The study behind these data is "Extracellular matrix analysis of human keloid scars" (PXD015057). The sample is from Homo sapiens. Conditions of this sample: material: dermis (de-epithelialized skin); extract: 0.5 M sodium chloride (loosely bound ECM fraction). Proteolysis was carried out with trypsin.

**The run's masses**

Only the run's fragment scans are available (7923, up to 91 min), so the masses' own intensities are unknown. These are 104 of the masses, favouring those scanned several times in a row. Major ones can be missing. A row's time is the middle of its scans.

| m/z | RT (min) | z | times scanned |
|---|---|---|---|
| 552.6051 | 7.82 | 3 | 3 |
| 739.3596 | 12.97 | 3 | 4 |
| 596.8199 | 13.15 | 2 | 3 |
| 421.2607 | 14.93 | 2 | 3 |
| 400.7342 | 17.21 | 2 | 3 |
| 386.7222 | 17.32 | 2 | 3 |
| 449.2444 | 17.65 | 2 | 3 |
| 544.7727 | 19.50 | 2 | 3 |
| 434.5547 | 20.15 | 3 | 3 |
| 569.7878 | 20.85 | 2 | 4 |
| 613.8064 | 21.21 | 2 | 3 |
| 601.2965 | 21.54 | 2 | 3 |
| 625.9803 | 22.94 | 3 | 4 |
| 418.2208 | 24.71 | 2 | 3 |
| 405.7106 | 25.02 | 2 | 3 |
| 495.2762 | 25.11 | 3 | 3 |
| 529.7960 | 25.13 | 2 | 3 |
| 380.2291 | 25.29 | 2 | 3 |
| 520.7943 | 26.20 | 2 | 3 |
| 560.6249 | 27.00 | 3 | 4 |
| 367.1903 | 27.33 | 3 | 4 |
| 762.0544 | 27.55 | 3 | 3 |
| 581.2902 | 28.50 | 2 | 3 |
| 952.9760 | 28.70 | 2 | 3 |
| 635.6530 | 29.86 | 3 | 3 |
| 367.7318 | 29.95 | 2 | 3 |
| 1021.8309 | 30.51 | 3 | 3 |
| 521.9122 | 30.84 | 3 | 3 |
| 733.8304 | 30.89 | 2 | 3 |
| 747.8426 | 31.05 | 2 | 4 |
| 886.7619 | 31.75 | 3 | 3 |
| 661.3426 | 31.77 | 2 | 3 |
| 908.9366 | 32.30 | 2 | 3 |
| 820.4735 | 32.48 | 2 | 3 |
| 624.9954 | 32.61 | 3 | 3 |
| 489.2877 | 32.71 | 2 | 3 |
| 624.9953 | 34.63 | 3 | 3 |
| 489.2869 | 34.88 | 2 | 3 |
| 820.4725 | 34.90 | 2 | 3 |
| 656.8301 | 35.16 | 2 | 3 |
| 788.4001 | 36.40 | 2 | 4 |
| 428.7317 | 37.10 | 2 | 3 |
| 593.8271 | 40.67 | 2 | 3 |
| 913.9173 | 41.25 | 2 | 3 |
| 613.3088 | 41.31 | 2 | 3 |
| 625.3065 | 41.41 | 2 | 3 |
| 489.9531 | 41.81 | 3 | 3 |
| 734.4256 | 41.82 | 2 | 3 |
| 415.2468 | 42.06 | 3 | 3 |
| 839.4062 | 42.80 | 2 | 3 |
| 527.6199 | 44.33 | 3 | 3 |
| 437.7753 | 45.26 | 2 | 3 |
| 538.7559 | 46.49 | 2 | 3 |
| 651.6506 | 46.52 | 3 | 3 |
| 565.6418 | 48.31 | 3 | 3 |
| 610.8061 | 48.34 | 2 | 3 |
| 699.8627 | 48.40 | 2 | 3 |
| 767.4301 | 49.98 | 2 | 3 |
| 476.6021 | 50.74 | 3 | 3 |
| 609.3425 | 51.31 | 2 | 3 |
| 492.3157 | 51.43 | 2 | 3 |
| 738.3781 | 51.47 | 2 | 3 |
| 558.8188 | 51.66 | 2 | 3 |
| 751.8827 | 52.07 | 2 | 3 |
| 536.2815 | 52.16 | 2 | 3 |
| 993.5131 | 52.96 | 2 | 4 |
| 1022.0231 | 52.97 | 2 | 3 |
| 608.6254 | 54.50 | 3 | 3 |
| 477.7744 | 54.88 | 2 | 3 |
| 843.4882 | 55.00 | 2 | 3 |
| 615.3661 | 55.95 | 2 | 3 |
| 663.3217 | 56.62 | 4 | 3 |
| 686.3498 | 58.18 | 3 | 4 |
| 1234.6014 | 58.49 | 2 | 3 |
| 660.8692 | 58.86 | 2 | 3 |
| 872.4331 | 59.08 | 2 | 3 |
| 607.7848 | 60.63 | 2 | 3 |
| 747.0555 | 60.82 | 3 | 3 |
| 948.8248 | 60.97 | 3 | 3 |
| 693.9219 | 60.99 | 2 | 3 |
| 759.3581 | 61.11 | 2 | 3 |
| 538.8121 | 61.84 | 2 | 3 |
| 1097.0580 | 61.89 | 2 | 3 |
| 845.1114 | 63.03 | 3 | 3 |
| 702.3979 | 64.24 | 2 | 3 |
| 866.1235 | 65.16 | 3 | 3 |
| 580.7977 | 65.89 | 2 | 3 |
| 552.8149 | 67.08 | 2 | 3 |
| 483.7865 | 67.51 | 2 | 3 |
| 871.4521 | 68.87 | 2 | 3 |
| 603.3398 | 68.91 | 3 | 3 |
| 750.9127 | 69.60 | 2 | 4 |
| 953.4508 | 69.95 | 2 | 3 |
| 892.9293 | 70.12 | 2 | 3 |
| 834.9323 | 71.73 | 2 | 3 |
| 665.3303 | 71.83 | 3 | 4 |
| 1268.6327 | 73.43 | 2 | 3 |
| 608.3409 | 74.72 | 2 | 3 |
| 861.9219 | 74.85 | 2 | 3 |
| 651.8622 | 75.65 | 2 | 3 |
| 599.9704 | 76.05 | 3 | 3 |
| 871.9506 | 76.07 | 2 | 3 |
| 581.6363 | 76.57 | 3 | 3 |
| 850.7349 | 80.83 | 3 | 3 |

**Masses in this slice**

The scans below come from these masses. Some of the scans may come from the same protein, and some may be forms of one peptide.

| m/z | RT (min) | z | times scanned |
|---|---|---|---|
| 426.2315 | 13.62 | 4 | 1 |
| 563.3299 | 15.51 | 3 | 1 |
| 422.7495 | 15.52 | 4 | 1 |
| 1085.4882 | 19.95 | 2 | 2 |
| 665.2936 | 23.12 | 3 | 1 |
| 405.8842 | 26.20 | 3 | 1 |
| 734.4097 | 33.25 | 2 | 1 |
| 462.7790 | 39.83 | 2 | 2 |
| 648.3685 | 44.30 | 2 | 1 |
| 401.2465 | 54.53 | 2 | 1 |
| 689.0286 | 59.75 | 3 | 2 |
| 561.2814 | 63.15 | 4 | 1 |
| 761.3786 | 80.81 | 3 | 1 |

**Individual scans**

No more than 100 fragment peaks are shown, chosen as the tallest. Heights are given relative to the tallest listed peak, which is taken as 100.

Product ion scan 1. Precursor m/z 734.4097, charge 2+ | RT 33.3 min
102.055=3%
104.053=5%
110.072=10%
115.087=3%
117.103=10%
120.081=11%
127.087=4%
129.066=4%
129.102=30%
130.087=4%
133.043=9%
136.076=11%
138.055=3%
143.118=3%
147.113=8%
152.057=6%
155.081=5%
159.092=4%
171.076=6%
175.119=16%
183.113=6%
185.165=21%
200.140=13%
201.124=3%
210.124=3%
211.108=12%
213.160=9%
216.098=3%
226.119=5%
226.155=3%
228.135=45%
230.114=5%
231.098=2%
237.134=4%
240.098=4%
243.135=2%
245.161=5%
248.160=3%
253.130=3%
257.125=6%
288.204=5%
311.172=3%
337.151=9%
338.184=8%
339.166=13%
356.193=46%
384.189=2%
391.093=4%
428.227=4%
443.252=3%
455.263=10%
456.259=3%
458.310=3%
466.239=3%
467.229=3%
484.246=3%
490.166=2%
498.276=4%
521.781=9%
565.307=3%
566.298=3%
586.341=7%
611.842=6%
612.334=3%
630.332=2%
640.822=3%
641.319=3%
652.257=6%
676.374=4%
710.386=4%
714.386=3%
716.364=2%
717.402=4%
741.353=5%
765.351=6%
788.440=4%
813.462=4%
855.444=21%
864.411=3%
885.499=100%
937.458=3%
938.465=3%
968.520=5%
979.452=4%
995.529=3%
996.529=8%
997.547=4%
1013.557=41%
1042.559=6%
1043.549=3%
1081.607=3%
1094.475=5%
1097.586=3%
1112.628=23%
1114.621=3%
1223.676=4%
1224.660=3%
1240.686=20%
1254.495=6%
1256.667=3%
Best match: VQQVQPAMQAVIR
Confidence: 0.99
From: Protein Niban 2 (NIBAN2, Q96TA1)
Annotated peaks: {"104.053": "imm(M)", "175.119": "y1", "185.165": "int. VI-CO", "200.140": "a2", "210.124": "b2-H2O", "211.108": "b2-NH3", "213.160": "int. VI", "226.119": "int. QP", "228.135": "b2", "257.125": "int. QQ", "288.204": "y2", "338.184": "b3-H2O", "339.166": "b3-NH3", "356.193": "b3", "443.252": "y8++", "455.263": "b4", "458.310": "y4", "565.307": "b5-H2O", "566.298": "b5-NH3", "612.334": "y11-NH3++", "717.402": "y6", "788.440": "y7", "885.499": "y8", "996.529": "y9-NH3", "1013.557": "y9", "1112.628": "y10", "1240.686": "y11"}

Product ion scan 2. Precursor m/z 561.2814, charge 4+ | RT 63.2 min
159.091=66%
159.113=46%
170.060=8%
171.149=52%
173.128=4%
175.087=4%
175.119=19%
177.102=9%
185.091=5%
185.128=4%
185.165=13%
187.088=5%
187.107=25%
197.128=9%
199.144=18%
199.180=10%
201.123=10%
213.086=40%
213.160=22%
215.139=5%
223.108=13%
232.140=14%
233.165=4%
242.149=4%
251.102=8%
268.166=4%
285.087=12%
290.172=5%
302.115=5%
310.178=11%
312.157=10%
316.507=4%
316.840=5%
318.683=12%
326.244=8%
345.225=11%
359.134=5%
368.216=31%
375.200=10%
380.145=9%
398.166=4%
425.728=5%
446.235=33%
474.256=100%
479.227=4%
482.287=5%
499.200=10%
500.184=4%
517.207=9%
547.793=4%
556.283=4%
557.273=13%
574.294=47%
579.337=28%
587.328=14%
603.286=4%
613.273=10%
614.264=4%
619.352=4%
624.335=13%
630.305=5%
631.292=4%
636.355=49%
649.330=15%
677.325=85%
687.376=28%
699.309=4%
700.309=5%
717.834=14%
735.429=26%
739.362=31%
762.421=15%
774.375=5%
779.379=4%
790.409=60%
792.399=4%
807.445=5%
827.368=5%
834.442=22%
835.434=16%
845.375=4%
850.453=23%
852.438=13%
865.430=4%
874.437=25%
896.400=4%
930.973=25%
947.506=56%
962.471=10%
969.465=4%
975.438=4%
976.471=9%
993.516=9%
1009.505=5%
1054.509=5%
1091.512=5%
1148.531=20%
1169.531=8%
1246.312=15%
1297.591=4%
Best match: YDRLEIWDGFPDVGPHIGR
Confidence: 0.99
From: Neuropilin-1 (NRP1, O14786)
Annotated peaks: {"159.091": "imm(W)", "175.119": "y1", "185.091": "int. PD-CO", "213.086": "int. PD", "232.140": "y2", "251.102": "a2", "290.172": "y5++", "302.115": "int. WD", "312.157": "int. PDV", "316.507": "y9+++", "318.683": "y6++", "345.225": "y3", "359.134": "int. WDG", "368.216": "y7++", "425.728": "y8++", "474.256": "y9++", "482.287": "y4", "547.793": "y10++", "579.337": "y5", "603.286": "int. PDVGPH", "636.355": "y6", "649.330": "a5", "677.325": "b5", "735.429": "y7", "790.409": "b6", "850.453": "y8", "947.506": "y9", "1091.512": "b8", "1148.531": "b9"}

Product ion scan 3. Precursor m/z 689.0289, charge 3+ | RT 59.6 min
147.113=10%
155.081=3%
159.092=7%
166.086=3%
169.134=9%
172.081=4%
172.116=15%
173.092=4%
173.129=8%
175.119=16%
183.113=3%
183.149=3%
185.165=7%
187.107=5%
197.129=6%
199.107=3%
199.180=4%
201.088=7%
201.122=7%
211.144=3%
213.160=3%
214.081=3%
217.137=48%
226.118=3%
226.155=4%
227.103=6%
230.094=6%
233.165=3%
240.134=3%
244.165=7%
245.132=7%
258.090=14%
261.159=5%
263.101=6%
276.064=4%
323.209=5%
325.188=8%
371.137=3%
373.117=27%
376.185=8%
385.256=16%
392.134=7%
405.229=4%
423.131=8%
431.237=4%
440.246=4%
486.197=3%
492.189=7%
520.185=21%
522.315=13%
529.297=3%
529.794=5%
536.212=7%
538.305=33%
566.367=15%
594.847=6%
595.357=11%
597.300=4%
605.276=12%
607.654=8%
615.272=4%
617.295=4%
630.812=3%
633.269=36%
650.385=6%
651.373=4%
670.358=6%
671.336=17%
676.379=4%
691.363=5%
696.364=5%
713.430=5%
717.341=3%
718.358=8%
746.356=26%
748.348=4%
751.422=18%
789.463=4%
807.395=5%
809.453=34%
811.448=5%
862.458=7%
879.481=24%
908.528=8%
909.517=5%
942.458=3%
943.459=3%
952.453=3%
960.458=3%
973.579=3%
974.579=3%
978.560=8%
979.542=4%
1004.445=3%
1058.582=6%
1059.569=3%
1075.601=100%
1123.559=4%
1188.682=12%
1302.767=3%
Best match: MIPC[+57.0215]DFLIPVQTQHPIR
Confidence: 0.99
From: Glucose-6-phosphate isomerase (GPI, P06744)
Annotated peaks: {"175.119": "y1", "217.137": "a2", "245.132": "b2", "325.188": "int. PVQ", "373.117": "int. PC[+57.0215]D", "376.185": "int. DFL", "385.256": "y3", "423.131": "int. C[+57.0215]DF", "431.237": "y7-H2O++", "440.246": "y7++", "520.185": "int. PC[+57.0215]DF", "522.315": "y4", "529.297": "y9-H2O++", "529.794": "y9-NH3++", "538.305": "y9++", "594.847": "y10++", "607.654": "y15+++", "633.269": "int. PC[+57.0215]DFL", "746.356": "int. PC[+57.0215]DFLI", "751.422": "y6", "862.458": "y14++", "879.481": "y7", "1058.582": "y9-NH3", "1075.601": "y9", "1188.682": "y10"}

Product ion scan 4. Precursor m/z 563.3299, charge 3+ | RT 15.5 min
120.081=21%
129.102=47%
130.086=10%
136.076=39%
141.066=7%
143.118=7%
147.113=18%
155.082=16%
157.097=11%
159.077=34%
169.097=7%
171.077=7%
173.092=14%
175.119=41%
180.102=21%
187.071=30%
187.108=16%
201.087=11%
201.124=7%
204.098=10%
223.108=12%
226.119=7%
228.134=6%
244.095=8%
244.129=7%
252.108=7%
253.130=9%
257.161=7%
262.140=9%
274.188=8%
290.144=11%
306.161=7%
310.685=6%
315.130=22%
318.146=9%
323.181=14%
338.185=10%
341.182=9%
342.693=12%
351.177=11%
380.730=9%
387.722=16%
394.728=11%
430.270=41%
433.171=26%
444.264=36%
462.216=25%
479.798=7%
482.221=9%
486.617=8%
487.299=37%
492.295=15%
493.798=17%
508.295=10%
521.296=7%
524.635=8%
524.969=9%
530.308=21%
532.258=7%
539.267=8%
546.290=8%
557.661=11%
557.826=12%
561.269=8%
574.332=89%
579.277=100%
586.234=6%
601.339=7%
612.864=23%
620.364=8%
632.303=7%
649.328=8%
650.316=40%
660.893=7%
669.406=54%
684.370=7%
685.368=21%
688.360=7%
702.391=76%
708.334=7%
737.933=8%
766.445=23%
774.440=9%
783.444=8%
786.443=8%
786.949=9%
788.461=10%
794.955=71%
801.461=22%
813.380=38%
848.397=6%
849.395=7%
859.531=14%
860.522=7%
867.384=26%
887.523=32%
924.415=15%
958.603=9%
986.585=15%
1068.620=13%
Best match: VGGHLRPGIVQSGGVVR
Confidence: 0.99
From: Basement membrane-specific heparan sulfate proteoglycan core protein (HSPG2, P98160)
Annotated peaks: {"129.102": "a2", "155.082": "int. PG", "157.097": "b2", "175.119": "y1", "228.134": "int. VQ", "252.108": "int. GGH", "257.161": "y2-NH3", "274.188": "y2", "310.685": "b6++", "323.181": "a4", "342.693": "y7-H2O++", "351.177": "b4", "387.722": "b8++", "444.264": "b9++", "487.299": "y5", "492.295": "y14+++", "493.798": "b10++", "530.308": "y16+++", "557.826": "b11++", "574.332": "y6", "601.339": "b12++", "612.864": "y12++", "620.364": "b6", "660.893": "y13-NH3++", "669.406": "y13++", "684.370": "y7-H2O", "685.368": "y7-NH3", "702.391": "y7", "737.933": "y14++", "766.445": "y15++", "774.440": "b8", "783.444": "y8-H2O", "786.443": "y16-NH3++", "786.949": "y16-NH3++ M+1", "794.955": "y16++", "801.461": "y8", "859.531": "a9", "887.523": "b9", "986.585": "b10", "1068.620": "y11"}

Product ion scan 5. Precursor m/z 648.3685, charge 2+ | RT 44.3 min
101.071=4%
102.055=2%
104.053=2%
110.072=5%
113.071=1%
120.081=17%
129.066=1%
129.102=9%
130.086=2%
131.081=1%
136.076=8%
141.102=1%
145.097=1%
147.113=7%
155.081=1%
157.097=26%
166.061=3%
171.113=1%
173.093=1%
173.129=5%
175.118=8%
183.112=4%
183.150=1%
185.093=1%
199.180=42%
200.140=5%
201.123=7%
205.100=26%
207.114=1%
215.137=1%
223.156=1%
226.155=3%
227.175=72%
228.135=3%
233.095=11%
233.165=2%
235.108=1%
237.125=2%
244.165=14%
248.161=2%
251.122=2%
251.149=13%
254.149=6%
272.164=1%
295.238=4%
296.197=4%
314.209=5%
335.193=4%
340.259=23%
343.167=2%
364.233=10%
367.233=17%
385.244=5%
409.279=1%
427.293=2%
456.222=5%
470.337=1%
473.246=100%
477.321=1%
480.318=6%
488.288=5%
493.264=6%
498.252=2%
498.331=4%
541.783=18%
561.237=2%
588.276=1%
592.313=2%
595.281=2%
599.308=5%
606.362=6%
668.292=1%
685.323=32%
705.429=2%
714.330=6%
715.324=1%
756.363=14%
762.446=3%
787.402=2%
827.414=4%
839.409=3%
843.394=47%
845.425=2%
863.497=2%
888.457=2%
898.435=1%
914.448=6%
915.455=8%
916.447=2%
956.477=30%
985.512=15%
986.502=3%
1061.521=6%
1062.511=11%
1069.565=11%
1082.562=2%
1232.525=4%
Best match: LLIISAPDPSNR
Confidence: 0.99
From: Sushi repeat-containing protein SRPX2 (SRPX2, O60687)
Annotated peaks: {"157.097": "int. PS-CO", "173.129": "int. IS-CO", "175.118": "y1", "183.112": "int. IS-H2O", "185.093": "int. PS", "199.180": "a2", "201.123": "int. IS", "227.175": "b2", "296.197": "int. IIS-H2O", "314.209": "int. IIS", "340.259": "b3", "343.167": "y6++", "385.244": "int. IISA", "427.293": "int. LIIS", "456.222": "y4-NH3", "473.246": "y4", "588.276": "y5", "668.292": "y6-NH3", "685.323": "y6", "756.363": "y7", "843.394": "y8", "956.477": "y9", "1069.565": "y10"}
Probably mixed in: LHIIEVGTPPTGNQPFPK [z=3] - y1 147.113, y2 244.165, b2 251.149, b3 364.233, b4 477.321, y4 488.288, b5 606.362, b6 705.429, b7 762.446, b8 863.497, y8 888.457, y9 985.512, y10 1082.562

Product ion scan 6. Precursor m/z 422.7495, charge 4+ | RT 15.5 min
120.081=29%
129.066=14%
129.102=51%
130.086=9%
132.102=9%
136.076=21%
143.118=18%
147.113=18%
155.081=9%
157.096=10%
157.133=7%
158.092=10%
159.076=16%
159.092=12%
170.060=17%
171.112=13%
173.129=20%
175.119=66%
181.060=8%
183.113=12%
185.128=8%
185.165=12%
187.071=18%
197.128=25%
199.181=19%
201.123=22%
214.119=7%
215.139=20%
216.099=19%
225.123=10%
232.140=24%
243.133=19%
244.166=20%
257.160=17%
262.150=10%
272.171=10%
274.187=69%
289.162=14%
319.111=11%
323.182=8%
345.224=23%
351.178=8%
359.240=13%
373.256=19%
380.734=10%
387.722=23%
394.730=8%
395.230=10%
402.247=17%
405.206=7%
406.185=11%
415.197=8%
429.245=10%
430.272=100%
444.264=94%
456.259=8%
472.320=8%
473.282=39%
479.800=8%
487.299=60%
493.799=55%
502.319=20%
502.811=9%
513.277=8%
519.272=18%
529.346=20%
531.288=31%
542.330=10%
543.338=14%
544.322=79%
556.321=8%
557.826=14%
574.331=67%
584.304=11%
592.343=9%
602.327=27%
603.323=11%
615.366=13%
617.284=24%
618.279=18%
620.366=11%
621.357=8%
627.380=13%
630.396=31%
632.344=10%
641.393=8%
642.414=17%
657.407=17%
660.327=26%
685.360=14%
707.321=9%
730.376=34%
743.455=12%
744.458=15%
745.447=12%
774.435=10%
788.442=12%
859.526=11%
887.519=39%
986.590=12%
Same neutral mass as scan 4, at another charge and at about the same time. The peaks in common include that scan's b9++, b10, b10++, b11++, y1, y2, y5 and y6.
Best match: VGGHLRPGIVQSGGVVR
Confidence: 0.99
From: Basement membrane-specific heparan sulfate proteoglycan core protein (HSPG2, P98160)
Annotated peaks: {"129.102": "a2", "157.096": "b2", "158.092": "y1-NH3", "175.119": "y1", "214.119": "b3", "257.160": "y2-NH3", "274.187": "y2", "323.182": "a4", "351.178": "b4", "373.256": "y3", "387.722": "b8++", "444.264": "b9++", "487.299": "y5", "493.799": "b10++", "556.321": "y6-H2O", "557.826": "b11++", "574.331": "y6", "592.343": "b12-H2O++", "620.366": "b6", "685.360": "y7-NH3", "774.435": "b8", "859.526": "a9", "887.519": "b9", "986.590": "b10"}

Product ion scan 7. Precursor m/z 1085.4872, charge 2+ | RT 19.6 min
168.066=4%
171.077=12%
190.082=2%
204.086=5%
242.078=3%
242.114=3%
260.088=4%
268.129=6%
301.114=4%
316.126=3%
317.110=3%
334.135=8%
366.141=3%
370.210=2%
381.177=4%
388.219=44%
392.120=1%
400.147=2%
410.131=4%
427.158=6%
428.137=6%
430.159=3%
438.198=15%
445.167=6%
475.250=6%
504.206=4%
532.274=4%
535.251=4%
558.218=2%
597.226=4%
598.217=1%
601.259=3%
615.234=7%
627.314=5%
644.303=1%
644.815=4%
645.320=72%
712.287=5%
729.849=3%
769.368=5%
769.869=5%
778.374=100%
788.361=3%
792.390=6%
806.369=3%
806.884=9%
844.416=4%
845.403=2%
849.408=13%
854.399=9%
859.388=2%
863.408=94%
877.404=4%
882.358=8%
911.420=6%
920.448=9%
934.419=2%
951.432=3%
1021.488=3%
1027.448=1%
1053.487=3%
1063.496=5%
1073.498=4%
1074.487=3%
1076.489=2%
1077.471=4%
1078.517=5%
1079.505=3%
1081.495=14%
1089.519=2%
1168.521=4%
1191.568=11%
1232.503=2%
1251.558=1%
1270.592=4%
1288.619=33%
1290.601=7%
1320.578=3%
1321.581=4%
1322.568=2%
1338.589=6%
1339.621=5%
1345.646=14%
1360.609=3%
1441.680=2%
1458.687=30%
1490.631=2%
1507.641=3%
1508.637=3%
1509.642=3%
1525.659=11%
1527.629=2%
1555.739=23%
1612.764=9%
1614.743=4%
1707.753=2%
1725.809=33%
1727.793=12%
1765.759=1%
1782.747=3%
Best match: no peptide assigned

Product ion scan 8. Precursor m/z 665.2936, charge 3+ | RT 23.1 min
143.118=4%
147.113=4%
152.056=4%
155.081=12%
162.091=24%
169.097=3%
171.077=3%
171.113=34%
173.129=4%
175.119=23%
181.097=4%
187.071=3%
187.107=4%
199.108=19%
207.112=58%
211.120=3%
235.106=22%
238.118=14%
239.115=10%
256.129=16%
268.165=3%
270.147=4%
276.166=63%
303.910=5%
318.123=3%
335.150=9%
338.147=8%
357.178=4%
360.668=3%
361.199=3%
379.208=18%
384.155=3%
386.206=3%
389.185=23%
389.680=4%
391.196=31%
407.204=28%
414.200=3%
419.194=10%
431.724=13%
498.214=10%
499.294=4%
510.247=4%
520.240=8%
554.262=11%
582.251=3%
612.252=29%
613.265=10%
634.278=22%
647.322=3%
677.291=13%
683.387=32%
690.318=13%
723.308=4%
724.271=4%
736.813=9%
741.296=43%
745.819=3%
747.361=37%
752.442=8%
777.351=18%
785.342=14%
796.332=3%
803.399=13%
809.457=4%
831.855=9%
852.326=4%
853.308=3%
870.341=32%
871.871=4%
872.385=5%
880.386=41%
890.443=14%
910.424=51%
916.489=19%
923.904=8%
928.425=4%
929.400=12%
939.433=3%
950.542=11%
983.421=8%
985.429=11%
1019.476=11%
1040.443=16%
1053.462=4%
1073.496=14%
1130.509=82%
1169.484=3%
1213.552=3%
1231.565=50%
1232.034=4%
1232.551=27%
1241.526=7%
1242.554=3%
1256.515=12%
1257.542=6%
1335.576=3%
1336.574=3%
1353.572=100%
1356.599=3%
Best match: FSPATHPSEGLEENYC[+57.0215]R
Confidence: 0.99
From: Plasminogen (PLG, P00747)
Annotated peaks: {"175.119": "y1", "207.112": "a2", "235.106": "b2", "238.118": "int. SPA-H2O", "256.129": "int. SPA", "318.123": "y2-NH3", "335.150": "y2", "357.178": "int. SPAT", "407.204": "int. PATH", "498.214": "y3", "612.252": "y4", "677.291": "y11++", "724.271": "y5-NH3", "736.813": "y12-H2O++", "741.296": "y5", "745.819": "y12++", "796.332": "y13++", "831.855": "y14++", "852.326": "y6-H2O", "853.308": "y6-NH3", "870.341": "y6", "871.871": "y15-NH3++", "880.386": "y15++", "923.904": "y16++", "983.421": "y7", "1040.443": "y8", "1169.484": "y9", "1256.515": "y10", "1335.576": "y11-H2O", "1336.574": "y11-H2O M+1", "1353.572": "y11"}

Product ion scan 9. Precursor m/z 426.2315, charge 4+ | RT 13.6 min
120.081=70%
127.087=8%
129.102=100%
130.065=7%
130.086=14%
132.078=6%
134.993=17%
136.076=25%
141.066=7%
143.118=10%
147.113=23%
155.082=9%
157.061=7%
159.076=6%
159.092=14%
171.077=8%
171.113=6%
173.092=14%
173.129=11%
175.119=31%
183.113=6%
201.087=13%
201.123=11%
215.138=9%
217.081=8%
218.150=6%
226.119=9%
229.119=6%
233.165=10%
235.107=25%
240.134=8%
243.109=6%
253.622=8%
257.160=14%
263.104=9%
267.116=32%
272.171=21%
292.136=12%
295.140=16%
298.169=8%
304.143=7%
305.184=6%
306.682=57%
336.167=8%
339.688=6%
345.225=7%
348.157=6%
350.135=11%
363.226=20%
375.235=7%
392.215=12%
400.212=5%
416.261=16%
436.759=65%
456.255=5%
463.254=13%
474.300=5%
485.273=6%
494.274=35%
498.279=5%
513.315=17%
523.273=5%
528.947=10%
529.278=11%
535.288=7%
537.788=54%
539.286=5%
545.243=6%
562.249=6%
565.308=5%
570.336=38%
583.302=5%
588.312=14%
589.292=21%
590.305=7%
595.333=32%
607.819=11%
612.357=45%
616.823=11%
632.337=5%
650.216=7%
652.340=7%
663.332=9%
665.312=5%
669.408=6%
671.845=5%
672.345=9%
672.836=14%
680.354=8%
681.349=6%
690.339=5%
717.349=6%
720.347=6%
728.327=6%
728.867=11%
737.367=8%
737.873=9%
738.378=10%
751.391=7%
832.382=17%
Best match: VKNQGTSDFLPSRPR
Confidence: 0.99
From: Protein-lysine 6-oxidase (LOX, P28300)
Annotated peaks: {"120.081": "imm(F)", "175.119": "y1", "272.171": "y2", "298.169": "y5-NH3++", "306.682": "y5++", "350.135": "int. SDF", "363.226": "y6++", "436.759": "y7++", "494.274": "y8++", "498.279": "y4-NH3", "529.278": "y9-NH3++", "537.788": "y9++", "588.312": "y10++", "595.333": "y5-NH3", "607.819": "y11-H2O++", "612.357": "y5", "616.823": "y11++", "671.845": "y12-H2O++", "672.345": "y12-NH3++", "728.867": "y13-H2O++", "737.873": "y13++", "738.378": "y13++ M+1"}

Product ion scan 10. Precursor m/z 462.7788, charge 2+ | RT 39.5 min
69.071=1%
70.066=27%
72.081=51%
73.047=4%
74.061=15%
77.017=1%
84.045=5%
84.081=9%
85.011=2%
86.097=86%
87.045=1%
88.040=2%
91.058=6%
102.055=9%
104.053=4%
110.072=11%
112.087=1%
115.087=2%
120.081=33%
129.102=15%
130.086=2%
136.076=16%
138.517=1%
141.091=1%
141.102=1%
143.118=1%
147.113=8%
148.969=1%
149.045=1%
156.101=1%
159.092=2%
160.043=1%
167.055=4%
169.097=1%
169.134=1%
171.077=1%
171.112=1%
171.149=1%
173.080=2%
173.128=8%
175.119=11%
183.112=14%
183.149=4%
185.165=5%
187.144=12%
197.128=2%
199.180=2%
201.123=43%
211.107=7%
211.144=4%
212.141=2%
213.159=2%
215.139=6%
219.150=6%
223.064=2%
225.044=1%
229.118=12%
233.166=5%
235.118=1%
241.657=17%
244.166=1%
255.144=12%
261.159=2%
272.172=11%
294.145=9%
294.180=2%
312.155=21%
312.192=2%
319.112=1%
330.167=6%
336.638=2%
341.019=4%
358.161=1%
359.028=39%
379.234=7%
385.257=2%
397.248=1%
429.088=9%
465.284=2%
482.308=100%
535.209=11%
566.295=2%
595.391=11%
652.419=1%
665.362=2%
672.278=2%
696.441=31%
Best match: EVTLPLPR
Confidence: 0.90
Other candidates: DITHVVLK (0.10)
More than one peptide fits the precursor and some of the fragments.
Annotated peaks, taking the likeliest candidate: {"70.066": "imm(P)", "72.081": "imm(V)", "74.061": "imm(T)", "84.045": "imm(E-H2O)", "86.097": "imm(L/I)", "102.055": "a1", "112.087": "imm(R-NH3)", "175.119": "y1", "183.149": "int. LP-CO", "187.144": "int. TL-CO", "197.128": "int. TL-H2O", "201.123": "a2", "211.107": "b2-H2O", "211.144": "int. LP", "215.139": "int. TL", "229.118": "b2", "241.657": "y4++", "255.144": "y2-NH3", "272.172": "y2", "294.180": "int. TLP-H2O", "312.155": "b3-H2O", "312.192": "int. TLP", "330.167": "b3", "385.257": "y3", "465.284": "y4-NH3", "482.308": "y4", "595.391": "y5", "696.441": "y6"}

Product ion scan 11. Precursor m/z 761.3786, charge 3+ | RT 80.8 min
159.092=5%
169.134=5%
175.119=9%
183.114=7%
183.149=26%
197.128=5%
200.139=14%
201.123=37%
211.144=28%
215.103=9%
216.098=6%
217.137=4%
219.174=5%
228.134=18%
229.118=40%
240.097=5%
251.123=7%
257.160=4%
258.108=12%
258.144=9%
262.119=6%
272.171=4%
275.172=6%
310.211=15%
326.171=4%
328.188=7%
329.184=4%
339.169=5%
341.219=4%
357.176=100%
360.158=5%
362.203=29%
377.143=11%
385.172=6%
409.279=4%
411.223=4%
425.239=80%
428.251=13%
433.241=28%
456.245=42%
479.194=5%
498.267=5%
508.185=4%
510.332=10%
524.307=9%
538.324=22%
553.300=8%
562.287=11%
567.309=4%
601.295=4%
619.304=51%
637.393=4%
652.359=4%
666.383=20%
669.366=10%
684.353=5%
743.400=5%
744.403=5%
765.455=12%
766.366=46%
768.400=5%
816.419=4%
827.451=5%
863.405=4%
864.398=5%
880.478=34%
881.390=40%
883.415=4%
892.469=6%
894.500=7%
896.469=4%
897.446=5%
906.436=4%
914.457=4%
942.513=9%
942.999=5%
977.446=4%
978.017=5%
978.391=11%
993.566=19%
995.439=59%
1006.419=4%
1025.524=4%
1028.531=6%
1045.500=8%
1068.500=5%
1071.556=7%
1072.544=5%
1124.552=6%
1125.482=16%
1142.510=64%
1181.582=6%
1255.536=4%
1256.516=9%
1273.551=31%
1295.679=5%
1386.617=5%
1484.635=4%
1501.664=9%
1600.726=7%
Best match: VEQVPIVDIM[+15.9949]FNDFGEASQK
Confidence: 0.90
From: Collagen alpha-1(V) chain (COL5A1, P20908)
Annotated peaks: {"169.134": "int. VP-CO", "183.149": "int. PI-CO", "197.128": "int. VP", "200.139": "int. QV-CO", "201.123": "a2", "211.144": "int. PI", "215.103": "int. VD", "216.098": "int. SQ", "228.134": "int. QV", "229.118": "b2", "240.097": "int. EQ-H2O", "257.160": "y2-H2O", "258.108": "int. EQ", "258.144": "y2-NH3", "262.119": "int. FN", "275.172": "y2", "310.211": "int. VPI", "328.188": "int. IVD", "329.184": "a3", "339.169": "b3-H2O", "357.176": "b3", "362.203": "y3", "377.143": "int. FND", "409.279": "int. VPIV", "425.239": "int. PIVD", "428.251": "a4", "433.241": "y4", "456.245": "b4", "538.324": "int. PIVDI", "553.300": "b5", "562.287": "y5", "601.295": "y6-H2O", "619.304": "y6", "666.383": "b6", "765.455": "b7", "766.366": "y7", "880.478": "b8", "993.566": "b9", "995.439": "y9", "1125.482": "y10-NH3", "1142.510": "y10"}

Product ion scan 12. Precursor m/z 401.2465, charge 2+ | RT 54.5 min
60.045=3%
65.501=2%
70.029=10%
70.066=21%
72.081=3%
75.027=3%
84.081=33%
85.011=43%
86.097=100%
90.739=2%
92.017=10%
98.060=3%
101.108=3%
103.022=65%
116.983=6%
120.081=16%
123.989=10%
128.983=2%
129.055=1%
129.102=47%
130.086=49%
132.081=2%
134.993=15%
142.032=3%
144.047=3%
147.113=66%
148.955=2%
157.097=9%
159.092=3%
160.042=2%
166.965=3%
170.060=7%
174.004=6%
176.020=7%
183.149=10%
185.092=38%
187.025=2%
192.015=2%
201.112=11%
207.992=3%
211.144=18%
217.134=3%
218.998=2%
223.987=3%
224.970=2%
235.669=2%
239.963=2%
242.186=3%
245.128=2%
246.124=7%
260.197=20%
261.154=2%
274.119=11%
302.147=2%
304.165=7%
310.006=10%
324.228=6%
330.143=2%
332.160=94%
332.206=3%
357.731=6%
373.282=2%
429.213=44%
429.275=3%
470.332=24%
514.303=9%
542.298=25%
Best match: FPSPILK
Confidence: 0.90
From: Retinoblastoma-binding protein 5 (RBBP5, Q15291)
Annotated peaks: {"60.045": "imm(S)", "70.066": "imm(P)", "84.081": "imm(K-NH3)", "86.097": "imm(L/I)", "101.108": "imm(K)", "120.081": "imm(F)", "129.102": "y1-H2O", "130.086": "y1-NH3", "147.113": "y1", "157.097": "int. PS-CO", "183.149": "int. PI-CO", "185.092": "int. PS", "211.144": "int. PI", "217.134": "a2", "235.669": "y4++", "242.186": "y2-H2O", "245.128": "b2", "260.197": "y2", "304.165": "a3", "324.228": "int. PIL", "332.160": "b3", "373.282": "y3", "429.213": "b4", "470.332": "y4", "514.303": "a5", "542.298": "b5"}

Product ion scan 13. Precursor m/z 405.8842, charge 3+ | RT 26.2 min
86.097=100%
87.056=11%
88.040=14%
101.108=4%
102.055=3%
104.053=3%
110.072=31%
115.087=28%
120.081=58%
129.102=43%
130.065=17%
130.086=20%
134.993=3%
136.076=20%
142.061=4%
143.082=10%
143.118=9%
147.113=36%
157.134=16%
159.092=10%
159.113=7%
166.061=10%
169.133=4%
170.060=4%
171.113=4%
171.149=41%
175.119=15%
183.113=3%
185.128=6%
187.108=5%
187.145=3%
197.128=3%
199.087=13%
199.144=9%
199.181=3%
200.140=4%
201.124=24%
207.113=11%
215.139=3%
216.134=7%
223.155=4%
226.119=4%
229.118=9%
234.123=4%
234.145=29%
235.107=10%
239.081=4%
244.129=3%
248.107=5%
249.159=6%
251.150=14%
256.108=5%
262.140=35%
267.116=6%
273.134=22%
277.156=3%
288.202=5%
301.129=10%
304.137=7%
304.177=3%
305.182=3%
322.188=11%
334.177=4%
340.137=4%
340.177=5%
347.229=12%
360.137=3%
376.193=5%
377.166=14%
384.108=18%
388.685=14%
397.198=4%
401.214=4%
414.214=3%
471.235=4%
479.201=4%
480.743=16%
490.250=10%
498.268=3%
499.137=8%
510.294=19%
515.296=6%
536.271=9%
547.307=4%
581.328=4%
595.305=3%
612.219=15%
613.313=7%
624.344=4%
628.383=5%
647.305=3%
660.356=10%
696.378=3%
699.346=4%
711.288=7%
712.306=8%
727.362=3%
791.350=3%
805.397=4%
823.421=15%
Best match: AAIHYGILDDK
Confidence: 0.99
From: Cysteine-rich secretory protein LCCL domain-containing 2 (CRISPLD2, Q9H0B8)
Annotated peaks: {"86.097": "imm(L/I)", "88.040": "imm(D)", "101.108": "imm(K)", "110.072": "imm(H)", "115.087": "a2", "129.102": "y1-H2O", "130.086": "y1-NH3", "136.076": "imm(Y)", "143.082": "b2", "147.113": "y1", "244.129": "y2-H2O", "262.140": "y2", "322.188": "int. AIH", "334.177": "int. YGI", "360.137": "y3-NH3", "377.166": "y3", "414.214": "int. IHY", "471.235": "int. IHYG", "480.743": "y8++", "490.250": "y4", "595.305": "b6-H2O", "613.313": "b6", "660.356": "y6", "823.421": "y7"}

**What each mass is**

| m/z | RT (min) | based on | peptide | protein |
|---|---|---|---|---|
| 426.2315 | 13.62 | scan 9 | VKNQGTSDFLPSRPR | LOX |
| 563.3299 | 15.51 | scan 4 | VGGHLRPGIVQSGGVVR | HSPG2 |
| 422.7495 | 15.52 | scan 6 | VGGHLRPGIVQSGGVVR | HSPG2 |
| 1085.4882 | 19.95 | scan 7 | unknown | - |
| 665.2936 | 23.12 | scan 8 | FSPATHPSEGLEENYC[+57.0215]R | PLG |
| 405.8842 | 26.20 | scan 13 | AAIHYGILDDK | CRISPLD2 |
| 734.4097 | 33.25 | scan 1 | VQQVQPAMQAVIR | NIBAN2 |
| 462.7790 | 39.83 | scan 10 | EVTLPLPR | - |
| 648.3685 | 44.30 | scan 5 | LLIISAPDPSNR | SRPX2 |
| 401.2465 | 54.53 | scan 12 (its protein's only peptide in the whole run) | FPSPILK | RBBP5 (rests on one peptide) |
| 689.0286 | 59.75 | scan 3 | MIPC[+57.0215]DFLIPVQTQHPIR | GPI |
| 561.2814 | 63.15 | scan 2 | YDRLEIWDGFPDVGPHIGR | NRP1 |
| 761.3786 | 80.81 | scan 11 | VEQVPIVDIM[+15.9949]FNDFGEASQK | COL5A1 |